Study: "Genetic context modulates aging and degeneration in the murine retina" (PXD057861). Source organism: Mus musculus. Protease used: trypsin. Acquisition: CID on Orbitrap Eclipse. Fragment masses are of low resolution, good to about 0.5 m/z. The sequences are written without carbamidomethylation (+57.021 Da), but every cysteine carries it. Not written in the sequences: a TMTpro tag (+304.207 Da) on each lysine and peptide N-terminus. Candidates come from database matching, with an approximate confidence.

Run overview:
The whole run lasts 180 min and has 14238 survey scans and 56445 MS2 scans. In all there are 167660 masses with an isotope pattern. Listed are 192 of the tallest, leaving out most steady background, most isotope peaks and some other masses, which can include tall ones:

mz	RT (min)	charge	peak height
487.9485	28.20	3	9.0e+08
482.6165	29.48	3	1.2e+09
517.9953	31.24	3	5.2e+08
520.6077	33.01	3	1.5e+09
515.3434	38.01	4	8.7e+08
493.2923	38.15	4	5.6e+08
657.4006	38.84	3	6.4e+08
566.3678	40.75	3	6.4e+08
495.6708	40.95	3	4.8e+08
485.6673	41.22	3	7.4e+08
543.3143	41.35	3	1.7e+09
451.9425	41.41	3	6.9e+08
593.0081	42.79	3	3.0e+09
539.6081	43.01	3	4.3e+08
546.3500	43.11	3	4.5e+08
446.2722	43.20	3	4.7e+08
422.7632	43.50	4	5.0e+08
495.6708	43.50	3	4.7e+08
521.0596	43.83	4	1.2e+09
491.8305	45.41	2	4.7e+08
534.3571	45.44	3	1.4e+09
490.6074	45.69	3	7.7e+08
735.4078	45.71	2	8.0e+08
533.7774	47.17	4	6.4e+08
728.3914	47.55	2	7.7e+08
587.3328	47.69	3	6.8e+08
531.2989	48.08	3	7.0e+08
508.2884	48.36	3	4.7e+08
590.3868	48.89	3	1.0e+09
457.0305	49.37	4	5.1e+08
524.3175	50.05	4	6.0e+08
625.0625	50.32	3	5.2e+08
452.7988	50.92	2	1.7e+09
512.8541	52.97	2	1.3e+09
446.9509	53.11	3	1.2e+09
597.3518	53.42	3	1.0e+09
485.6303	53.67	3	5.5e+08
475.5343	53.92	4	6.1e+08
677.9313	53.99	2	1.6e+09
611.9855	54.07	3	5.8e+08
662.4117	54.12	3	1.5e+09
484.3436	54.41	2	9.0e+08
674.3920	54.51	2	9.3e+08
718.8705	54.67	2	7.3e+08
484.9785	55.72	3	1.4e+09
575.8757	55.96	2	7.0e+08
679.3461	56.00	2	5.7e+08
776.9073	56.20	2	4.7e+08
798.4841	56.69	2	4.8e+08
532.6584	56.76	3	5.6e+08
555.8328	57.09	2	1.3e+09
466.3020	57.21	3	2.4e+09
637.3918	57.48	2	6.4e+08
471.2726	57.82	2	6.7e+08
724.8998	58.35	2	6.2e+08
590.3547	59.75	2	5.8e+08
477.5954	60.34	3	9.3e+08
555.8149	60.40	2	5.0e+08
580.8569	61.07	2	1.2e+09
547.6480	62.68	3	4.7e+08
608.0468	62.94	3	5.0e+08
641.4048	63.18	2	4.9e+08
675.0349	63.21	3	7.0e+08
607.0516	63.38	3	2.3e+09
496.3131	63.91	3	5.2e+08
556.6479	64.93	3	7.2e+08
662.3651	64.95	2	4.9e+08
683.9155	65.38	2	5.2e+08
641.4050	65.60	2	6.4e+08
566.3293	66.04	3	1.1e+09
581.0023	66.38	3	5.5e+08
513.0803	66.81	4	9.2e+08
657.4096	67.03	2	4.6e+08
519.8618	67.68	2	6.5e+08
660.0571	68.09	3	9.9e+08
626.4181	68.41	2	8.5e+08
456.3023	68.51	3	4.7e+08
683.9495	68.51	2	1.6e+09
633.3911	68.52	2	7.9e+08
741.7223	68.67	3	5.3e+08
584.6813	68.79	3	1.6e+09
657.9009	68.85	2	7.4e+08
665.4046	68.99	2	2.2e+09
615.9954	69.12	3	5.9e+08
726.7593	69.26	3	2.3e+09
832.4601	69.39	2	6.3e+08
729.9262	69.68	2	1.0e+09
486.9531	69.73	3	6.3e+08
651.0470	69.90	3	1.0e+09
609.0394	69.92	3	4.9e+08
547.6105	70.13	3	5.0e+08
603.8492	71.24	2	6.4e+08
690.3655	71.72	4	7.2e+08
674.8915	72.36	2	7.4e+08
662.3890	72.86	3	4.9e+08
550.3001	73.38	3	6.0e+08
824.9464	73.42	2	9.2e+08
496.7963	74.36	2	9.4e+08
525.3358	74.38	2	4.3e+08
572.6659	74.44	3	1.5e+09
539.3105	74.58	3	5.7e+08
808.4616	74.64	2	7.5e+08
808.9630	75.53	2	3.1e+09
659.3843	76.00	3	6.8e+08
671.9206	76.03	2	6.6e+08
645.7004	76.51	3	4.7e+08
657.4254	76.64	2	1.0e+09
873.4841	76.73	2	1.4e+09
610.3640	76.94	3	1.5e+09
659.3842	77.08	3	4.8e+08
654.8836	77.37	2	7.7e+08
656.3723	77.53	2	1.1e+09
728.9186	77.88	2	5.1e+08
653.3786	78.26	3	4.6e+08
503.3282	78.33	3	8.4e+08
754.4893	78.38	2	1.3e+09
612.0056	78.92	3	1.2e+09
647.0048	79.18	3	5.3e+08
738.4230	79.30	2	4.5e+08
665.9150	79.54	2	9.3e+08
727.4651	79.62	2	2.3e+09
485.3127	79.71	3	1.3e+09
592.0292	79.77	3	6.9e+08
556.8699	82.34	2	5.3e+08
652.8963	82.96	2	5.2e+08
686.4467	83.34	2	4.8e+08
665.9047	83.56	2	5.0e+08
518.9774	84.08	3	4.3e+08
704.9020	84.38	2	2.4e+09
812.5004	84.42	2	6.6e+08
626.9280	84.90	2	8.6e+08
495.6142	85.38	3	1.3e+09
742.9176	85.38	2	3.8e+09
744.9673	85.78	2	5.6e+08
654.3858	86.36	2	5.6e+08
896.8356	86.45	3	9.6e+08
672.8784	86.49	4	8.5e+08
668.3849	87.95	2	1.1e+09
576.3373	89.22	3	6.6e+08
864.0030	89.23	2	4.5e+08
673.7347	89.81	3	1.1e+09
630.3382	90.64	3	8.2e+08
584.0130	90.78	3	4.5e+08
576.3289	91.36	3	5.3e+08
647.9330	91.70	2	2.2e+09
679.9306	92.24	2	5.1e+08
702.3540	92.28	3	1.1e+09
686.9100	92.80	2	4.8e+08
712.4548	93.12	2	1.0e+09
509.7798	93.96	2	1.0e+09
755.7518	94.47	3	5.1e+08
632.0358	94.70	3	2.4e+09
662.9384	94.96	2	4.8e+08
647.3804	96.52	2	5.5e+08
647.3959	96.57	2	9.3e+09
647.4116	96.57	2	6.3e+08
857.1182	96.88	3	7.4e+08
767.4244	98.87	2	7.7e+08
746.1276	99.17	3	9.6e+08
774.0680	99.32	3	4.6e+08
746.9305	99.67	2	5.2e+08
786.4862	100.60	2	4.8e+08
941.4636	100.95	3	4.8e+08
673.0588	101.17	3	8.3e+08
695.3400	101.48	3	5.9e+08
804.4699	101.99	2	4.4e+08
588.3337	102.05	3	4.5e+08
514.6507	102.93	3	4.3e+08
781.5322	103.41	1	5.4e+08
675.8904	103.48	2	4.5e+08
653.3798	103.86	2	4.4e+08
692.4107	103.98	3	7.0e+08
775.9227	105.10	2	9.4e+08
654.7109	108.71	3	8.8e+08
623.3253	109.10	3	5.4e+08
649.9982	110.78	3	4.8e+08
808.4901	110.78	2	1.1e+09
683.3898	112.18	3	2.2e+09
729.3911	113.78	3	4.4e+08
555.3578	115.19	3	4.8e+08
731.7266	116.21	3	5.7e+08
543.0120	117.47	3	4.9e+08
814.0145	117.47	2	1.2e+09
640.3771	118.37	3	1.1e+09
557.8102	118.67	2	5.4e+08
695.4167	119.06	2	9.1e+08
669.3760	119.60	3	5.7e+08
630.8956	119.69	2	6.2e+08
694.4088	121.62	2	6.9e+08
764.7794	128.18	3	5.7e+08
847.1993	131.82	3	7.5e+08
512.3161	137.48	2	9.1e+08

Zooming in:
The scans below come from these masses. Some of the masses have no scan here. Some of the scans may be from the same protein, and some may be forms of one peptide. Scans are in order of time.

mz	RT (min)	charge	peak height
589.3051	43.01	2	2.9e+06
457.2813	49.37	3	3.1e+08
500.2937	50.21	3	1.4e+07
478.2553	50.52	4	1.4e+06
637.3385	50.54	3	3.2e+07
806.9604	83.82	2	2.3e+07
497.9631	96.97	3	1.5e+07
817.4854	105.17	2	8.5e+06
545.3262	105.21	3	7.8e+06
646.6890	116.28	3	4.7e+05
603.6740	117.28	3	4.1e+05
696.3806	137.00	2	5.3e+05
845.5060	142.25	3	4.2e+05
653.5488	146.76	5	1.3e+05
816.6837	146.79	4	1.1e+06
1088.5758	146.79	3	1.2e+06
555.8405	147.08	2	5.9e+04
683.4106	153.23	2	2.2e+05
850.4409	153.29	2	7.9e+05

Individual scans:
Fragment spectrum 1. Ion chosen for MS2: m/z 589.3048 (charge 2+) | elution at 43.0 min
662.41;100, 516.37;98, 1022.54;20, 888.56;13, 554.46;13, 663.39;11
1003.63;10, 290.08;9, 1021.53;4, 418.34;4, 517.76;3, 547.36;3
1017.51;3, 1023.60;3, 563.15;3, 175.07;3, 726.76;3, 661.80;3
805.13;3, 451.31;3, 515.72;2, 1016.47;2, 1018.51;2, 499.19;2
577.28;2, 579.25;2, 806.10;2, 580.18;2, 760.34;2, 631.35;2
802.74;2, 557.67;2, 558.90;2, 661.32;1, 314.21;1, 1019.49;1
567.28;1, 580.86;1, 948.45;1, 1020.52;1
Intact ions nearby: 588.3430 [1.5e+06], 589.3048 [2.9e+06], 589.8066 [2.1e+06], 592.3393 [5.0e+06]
Peak annotations: 175.07 y_1; 290.08 y_2; 516.37 y_4; 418.34 b_1; 547.36 b_2; 662.41 b_3; 888.56 b_5; 1003.63 b_6; 499.19 y_4-NH3; 663.39 b_3 iso1
Peptide: IEDPEDR
Estimated confidence: 0.98
Alternatives: none found

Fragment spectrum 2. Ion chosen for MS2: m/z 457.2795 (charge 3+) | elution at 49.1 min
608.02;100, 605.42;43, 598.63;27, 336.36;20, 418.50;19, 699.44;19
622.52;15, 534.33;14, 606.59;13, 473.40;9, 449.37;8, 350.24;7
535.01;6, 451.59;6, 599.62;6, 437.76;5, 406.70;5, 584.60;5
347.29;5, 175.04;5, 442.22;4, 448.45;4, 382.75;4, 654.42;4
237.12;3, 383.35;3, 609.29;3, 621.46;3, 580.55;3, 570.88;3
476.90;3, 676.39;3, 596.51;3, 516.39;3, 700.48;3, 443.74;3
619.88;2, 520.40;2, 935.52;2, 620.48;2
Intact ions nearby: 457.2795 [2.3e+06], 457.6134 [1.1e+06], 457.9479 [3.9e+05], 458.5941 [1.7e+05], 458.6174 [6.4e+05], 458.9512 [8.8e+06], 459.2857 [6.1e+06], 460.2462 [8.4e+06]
Peak annotations: 473.40 y_4; 237.12 y_4^2; 699.44 y_6; 350.24 y_6^2; 476.90 y_8^2; 418.50 b_1; 336.36 b_3^2; 449.37 b_5^2; 534.33 b_7^2; 598.63 b_8^2; 654.42 b_3-NH3; 700.48 y_6 iso1
Peptide: LPRPEGLQR
Estimated confidence: 0.98
Alternatives: none found

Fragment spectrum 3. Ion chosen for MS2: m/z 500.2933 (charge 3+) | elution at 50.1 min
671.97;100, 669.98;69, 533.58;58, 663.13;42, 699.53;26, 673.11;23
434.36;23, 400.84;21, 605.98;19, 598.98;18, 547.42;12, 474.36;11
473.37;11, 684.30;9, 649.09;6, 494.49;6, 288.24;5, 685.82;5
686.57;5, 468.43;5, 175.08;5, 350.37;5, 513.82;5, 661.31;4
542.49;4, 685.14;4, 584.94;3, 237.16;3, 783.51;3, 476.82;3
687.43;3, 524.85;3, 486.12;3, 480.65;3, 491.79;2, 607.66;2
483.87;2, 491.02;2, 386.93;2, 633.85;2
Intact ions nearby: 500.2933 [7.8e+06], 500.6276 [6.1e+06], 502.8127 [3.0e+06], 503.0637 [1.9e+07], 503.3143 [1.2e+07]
Against scan 2, this peptide measures about 129.04 Da heavier. Recurring here: scan 2's y_4, y_6 and y_8^2. Shifted by that mass, divided by the ion's charge: that scan's b_1 to 547.42 (b_2 here), b_3^2 to 400.84 (b_4^2 here), b_5^2 to 513.82 (b_6^2 here), b_7^2 to 598.98 (b_8^2 here), b_8^2 to 663.13 (b_9^2 here).
Peak annotations: 473.37 y_4; 699.53 y_6; 476.82 y_8^2; 533.58 y_9^2; 434.36 b_1; 547.42 b_2; 400.84 b_4^2; 513.82 b_6^2; 542.49 b_7^2; 598.98 b_8^2; 663.13 b_9^2; 783.51 b_4-NH3
Peptide: ELPRPEGLQR
Estimated confidence: 0.99
Alternatives: none found

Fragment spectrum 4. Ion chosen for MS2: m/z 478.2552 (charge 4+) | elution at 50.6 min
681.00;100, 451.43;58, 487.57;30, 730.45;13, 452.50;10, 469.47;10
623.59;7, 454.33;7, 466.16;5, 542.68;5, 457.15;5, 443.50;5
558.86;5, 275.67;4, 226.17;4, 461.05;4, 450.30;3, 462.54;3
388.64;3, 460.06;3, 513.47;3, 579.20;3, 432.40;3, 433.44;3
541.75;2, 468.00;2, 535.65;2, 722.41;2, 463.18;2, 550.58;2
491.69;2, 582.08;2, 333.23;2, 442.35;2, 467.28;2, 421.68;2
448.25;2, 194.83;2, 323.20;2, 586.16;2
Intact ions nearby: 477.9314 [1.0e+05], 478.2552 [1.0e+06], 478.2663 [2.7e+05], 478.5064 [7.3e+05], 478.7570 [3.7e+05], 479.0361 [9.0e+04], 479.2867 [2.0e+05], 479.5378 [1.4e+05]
Peak annotations: 451.43 y_1; 448.25 y_5^2; 558.86 b_7^2; 681.00 b_9^2; 730.45 b_10^2; 452.50 y_1 iso1
Peptide: DDTLHETEDVK
Estimated confidence: 0.98
Alternatives: none found

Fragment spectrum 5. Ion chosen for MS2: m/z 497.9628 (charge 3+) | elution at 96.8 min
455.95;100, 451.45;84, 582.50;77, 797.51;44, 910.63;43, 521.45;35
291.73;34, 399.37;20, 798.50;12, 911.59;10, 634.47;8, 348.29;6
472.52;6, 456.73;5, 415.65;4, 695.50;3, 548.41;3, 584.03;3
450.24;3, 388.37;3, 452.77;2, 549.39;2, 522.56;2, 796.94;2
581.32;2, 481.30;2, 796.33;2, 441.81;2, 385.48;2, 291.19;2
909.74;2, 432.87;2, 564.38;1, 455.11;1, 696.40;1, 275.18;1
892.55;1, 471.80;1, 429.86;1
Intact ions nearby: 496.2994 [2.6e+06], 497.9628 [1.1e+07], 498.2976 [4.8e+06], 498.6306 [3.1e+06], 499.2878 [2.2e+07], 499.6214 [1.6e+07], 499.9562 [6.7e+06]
Peak annotations: 451.45 y_1; 582.50 y_2; 695.50 y_3; 348.29 y_3^2; 797.51 b_4; 399.37 b_4^2; 910.63 b_5; 455.95 b_5^2; 521.45 b_6^2; 696.40 y_3 iso1; 798.50 b_4 iso1
Peptide: LYSELMK
Estimated confidence: 0.95
Alternatives: none found

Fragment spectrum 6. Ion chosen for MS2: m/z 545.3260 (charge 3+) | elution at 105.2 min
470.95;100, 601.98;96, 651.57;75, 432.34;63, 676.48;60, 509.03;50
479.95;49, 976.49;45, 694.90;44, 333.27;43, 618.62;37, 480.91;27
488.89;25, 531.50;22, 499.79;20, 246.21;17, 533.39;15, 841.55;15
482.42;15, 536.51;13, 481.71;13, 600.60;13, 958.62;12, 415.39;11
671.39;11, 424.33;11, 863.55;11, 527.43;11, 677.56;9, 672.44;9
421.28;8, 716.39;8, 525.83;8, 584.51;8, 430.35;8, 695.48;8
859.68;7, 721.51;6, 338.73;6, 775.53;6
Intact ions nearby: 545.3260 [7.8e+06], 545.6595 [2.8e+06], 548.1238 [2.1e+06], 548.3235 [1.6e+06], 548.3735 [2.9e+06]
Peak annotations: 246.21 y_2; 333.27 y_3; 432.34 y_4; 676.48 y_6; 338.73 y_6^2; 775.53 y_7; 509.03 y_10^2; 531.50 b_2; 618.62 b_3; 859.68 b_6; 430.35 b_6^2; 958.62 b_7; 479.95 b_7^2; 601.98 b_9^2; 651.57 b_10^2; 694.90 b_11^2; 415.39 y_4-NH3; 527.43 y_5-H2O; 841.55 b_6-H2O; 421.28 b_6-H2O^2; 470.95 b_7-H2O^2; 536.51 b_8-H2O^2; 721.51 b_12-H2O^2; 677.56 y_6 iso1
Peptide: LLSPGSVMLVSAR
Estimated confidence: 0.99
Alternatives: none found

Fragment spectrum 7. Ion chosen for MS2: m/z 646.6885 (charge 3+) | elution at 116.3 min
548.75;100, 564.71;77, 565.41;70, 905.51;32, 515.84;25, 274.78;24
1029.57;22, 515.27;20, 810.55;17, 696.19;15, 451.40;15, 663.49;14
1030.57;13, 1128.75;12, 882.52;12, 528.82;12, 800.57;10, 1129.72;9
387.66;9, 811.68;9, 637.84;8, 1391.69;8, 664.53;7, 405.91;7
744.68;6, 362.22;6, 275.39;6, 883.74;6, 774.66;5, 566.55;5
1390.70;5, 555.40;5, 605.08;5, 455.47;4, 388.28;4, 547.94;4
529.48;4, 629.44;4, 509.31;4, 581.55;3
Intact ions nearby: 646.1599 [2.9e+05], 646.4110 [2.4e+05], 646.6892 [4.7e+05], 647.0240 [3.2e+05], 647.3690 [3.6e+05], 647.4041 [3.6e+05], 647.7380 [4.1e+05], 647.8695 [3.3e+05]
Peak annotations: 451.40 y_1; 663.49 y_3; 810.55 y_4; 405.91 y_4^2; 455.47 y_5^2; 528.82 y_6^2; 1391.69 y_9; 882.52 b_5; 1029.57 b_6; 515.27 b_6^2; 1128.75 b_7; 564.71 b_7^2; 1390.70 b_9; 629.44 b_8-H2O^2; 696.19 b_9^2 or y_9^2; 664.53 y_3 iso1; 811.68 y_4 iso1; 1030.57 b_6 iso1; 1129.72 b_7 iso1
Peptide: ELGDYFVFDPK
Estimated confidence: 0.99
Alternatives: none found

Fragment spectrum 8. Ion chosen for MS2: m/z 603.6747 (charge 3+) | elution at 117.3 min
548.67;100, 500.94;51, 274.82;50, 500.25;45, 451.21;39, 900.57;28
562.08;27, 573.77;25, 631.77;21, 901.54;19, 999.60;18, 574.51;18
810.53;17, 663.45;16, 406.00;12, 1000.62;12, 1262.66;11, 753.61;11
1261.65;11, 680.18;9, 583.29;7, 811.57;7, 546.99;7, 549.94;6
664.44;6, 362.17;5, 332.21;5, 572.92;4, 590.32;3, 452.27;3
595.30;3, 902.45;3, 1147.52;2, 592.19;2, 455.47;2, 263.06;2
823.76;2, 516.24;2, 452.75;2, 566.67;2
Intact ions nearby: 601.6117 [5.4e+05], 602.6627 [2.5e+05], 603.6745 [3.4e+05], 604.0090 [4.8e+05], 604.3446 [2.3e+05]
Compared with scan 7, this peptide measures about 129.04 Da lighter. The peaks in common include that scan's y_3, y_4, y_4^2 and y_5^2. Moved by the same mass, divided by the ion's charge: that scan's b_5 to 753.61 (b_4 here), b_6 to 900.57 (b_5 here), b_7 to 999.60 (b_6 here), b_7^2 to 500.25 (b_6^2 here), b_9 to 1261.65 (b_8 here).
Peak annotations: 548.67 y_2; 274.82 y_2^2; 663.45 y_3; 332.21 y_3^2; 810.53 y_4; 406.00 y_4^2; 455.47 y_5^2; 590.32 b_3; 753.61 b_4; 900.57 b_5; 999.60 b_6; 500.25 b_6^2; 573.77 b_7^2; 1261.65 b_8; 631.77 b_8^2; 680.18 b_9^2; 451.21 b_5^2 or y_1; 664.44 y_3 iso1; 811.57 y_4 iso1; 901.54 b_5 iso1; 1000.62 b_6 iso1
Peptide: LGDYFVFDPK
Estimated confidence: 0.99
Alternatives: none found

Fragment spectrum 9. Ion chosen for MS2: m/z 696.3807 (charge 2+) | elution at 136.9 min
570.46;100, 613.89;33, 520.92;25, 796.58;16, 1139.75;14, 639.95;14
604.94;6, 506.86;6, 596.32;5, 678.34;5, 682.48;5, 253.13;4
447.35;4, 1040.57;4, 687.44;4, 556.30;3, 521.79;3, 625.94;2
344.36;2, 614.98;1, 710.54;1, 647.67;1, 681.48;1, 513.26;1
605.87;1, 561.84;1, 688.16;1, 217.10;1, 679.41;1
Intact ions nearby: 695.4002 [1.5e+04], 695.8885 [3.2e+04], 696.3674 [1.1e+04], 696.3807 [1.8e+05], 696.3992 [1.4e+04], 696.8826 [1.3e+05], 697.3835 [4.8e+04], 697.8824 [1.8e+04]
Peak annotations: 253.13 y_2; 596.32 y_5; 682.48 b_3; 796.58 b_4; 1040.57 b_6; 1139.75 b_7; 687.44 parent-H2O^2
Peptide: TYINPFVSF
Estimated confidence: 0.99
Alternatives: none found

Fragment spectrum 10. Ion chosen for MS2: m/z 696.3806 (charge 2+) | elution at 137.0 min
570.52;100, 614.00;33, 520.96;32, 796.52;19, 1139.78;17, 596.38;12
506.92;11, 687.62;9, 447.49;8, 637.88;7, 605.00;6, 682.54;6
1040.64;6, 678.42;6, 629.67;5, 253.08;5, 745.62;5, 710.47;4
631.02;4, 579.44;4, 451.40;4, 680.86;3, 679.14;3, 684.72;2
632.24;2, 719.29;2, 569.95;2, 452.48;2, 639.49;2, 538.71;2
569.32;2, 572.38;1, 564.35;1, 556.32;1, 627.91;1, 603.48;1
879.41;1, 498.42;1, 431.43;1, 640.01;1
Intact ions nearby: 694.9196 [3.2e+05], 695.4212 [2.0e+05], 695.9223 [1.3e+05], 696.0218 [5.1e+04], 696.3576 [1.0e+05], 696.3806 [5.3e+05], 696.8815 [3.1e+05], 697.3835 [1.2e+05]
The same precursor as scan 9 and at about the same time. Recurring here: that scan's b_3, b_4, b_6, b_7, y_2 and y_5.
Peak annotations: 253.08 y_2; 596.38 y_5; 710.47 y_6; 682.54 b_3; 796.52 b_4; 1040.64 b_6; 1139.78 b_7; 687.62 parent-H2O^2
Peptide: TYINPFVSF
Estimated confidence: 0.99
Alternatives: none found

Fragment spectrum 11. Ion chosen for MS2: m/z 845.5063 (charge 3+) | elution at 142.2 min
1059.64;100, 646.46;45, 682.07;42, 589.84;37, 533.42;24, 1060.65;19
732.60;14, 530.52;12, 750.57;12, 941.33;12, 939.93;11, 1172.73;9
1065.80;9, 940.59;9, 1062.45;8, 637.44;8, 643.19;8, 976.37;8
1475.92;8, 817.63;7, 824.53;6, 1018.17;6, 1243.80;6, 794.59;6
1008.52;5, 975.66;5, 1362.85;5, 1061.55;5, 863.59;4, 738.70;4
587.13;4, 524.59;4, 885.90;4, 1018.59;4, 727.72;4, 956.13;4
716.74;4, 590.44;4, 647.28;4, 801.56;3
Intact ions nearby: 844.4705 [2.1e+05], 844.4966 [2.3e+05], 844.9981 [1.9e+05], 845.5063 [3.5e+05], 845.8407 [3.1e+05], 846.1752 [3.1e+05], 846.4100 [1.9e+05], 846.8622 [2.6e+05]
Peak annotations: 637.44 y_5; 750.57 y_6; 863.59 y_7; 1059.64 y_9; 530.52 y_9^2; 1172.73 y_10; 587.13 y_10^2; 1243.80 y_11; 794.59 b_4; 1008.52 b_6; 1065.80 b_7; 533.42 b_7^2; 589.84 b_8^2; 646.46 b_9^2; 1362.85 b_10; 682.07 b_10^2; 1475.92 b_11; 738.70 b_11^2; 1018.17 b_16^2; 732.60 y_6-H2O; 940.59 b_15-H2O^2; 1060.65 y_9 iso1
Peptide: WTTTTLGLLAIPVIIHPIDR
Estimated confidence: 0.99
Alternatives: none found

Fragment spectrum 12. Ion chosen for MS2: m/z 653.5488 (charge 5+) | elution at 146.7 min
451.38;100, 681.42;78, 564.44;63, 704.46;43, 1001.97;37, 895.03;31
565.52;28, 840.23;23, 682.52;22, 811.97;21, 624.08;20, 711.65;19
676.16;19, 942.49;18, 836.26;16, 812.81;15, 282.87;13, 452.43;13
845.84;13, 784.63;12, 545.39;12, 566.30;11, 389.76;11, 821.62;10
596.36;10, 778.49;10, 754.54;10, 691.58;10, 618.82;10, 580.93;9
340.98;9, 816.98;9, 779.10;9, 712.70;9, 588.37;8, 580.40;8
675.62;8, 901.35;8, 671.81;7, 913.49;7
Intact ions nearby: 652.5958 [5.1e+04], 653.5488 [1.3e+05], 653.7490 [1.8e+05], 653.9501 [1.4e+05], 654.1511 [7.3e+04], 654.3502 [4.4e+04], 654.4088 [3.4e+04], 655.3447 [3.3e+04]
Peak annotations: 451.38 y_1; 564.44 y_2; 282.87 y_2^2; 711.65 y_3; 913.49 y_5; 691.58 y_9^2; 821.62 y_11^2; 681.42 b_3; 778.49 b_4; 811.97 b_11^2; 452.43 y_1 iso1; 565.52 y_2 iso1; 682.52 b_3 iso1; 712.70 y_3 iso1
Peptide: NFDPPIEEFNDPYQQLVTTFIK
Estimated confidence: 0.90
Alternatives: none found

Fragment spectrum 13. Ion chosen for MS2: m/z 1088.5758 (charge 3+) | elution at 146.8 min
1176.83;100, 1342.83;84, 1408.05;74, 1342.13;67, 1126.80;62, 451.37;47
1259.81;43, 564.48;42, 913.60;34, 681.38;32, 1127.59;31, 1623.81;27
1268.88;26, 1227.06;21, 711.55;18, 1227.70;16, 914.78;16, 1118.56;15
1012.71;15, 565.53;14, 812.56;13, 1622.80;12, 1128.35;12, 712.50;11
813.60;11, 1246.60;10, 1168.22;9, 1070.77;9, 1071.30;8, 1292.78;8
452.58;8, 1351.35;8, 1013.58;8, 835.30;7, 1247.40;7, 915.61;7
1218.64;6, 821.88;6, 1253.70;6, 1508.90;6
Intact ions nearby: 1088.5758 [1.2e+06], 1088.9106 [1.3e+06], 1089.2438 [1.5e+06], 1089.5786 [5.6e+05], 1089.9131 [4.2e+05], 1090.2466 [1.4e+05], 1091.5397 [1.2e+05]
Same neutral mass as scan 12, at another charge and at about the same time. The peaks in common include that scan's b_3, y_1, y_2, y_3, y_5 and y_11^2.
Peak annotations: 451.37 y_1; 564.48 y_2; 711.55 y_3; 812.56 y_4; 913.60 y_5; 1012.71 y_6; 1253.70 y_8; 821.88 y_11^2; 681.38 b_3; 1246.60 b_8; 1622.80 b_11; 1126.80 b_16^2; 1227.06 b_18^2; 1218.64 a_8; 565.53 y_2 iso1; 914.78 y_5 iso1; 1013.58 y_6 iso1
Peptide: NFDPPIEEFNDPYQQLVTTFIK
Estimated confidence: 0.90
Alternatives: none found

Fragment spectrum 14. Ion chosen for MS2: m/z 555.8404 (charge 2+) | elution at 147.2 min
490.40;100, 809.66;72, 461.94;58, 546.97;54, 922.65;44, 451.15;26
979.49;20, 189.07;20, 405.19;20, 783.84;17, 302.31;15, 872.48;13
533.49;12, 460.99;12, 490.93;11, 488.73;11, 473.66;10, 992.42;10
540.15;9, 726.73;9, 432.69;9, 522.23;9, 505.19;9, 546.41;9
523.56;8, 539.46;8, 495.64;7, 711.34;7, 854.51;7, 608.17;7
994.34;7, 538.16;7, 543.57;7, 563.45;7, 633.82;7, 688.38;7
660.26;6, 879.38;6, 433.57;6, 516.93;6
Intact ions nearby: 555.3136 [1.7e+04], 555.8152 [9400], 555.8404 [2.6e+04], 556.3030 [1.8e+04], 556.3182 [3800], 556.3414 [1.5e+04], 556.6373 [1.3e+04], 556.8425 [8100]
Peak annotations: 189.07 y_2; 302.31 y_3; 533.49 b_2; 809.66 b_4; 922.65 b_5; 979.49 b_6; 546.97 parent-H2O^2
Peptide: LDYILGL
Estimated confidence: 0.95
Alternatives: none found

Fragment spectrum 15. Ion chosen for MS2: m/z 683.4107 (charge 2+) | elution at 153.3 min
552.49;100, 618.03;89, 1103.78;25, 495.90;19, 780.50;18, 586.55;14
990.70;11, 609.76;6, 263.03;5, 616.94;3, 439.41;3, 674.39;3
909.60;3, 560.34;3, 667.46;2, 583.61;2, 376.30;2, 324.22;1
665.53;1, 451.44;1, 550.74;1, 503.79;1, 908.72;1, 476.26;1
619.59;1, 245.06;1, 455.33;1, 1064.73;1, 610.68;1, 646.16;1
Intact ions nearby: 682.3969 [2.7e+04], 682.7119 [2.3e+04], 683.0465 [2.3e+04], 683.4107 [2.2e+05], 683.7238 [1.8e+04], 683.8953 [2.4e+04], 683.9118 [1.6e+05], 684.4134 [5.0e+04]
Peak annotations: 263.03 y_2; 376.30 y_3; 586.55 y_5; 667.46 b_3; 780.50 b_4; 990.70 b_6; 1103.78 b_7; 674.39 parent-H2O^2
Peptide: TFNLPLLML
Estimated confidence: 0.99
Alternatives: none found

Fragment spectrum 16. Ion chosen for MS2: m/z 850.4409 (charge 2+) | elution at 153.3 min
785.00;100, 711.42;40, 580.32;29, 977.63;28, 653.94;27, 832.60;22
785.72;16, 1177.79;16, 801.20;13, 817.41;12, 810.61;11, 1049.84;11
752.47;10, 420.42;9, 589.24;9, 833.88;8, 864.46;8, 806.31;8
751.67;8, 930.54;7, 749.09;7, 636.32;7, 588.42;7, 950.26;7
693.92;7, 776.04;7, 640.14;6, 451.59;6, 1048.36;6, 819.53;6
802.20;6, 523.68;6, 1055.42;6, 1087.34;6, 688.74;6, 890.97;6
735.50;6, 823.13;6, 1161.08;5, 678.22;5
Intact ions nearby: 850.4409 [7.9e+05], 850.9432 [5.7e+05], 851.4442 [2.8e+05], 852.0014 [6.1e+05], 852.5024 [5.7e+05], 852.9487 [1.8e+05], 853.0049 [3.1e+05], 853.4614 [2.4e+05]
Peak annotations: 420.42 b_1; 735.50 b_4; 864.46 b_5; 977.63 b_6; 1177.79 b_8
Peptide: DPFAELSLEDFL
Estimated confidence: 0.90
Alternatives: none found

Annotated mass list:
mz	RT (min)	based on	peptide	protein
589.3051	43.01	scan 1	IEDPEDR	Canx
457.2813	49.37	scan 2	LPRPEGLQR	Spr
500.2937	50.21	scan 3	ELPRPEGLQR	Spr
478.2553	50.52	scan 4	DDTLHETEDVK	Uqcrb
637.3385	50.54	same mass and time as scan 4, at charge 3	DDTLHETEDVK	Uqcrb
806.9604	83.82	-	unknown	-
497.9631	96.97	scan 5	LYSELMK	Adar
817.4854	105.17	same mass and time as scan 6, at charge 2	LLSPGSVMLVSAR	Spr
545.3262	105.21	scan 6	LLSPGSVMLVSAR	Spr
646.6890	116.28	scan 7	ELGDYFVFDPK	Diaph1
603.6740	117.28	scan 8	LGDYFVFDPK	Diaph1
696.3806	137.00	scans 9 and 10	TYINPFVSF	Sec24b
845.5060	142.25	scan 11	WTTTTLGLLAIPVIIHPIDR	Mtfp1
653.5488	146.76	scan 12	NFDPPIEEFNDPYQQLVTTFIK	Pcyox1
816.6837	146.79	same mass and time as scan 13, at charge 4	NFDPPIEEFNDPYQQLVTTFIK	Pcyox1
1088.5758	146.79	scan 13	NFDPPIEEFNDPYQQLVTTFIK	Pcyox1
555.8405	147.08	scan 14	LDYILGL	Rps9
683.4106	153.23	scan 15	TFNLPLLML	Hdac2
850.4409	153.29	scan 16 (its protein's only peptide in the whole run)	DPFAELSLEDFL	Picalm (rests on one peptide)

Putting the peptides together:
- Scans 2, 3 and 6: 3 peptides of Sepiapterin reductase (Spr, Q64105). These scans cover residues 31-43 and 86-95 of its 261 residues.
- Scans 7 and 8: 2 peptides of Protein diaphanous homolog 1 (Diaph1, O08808). These scans cover residues 1100-1110 of its 1255 residues.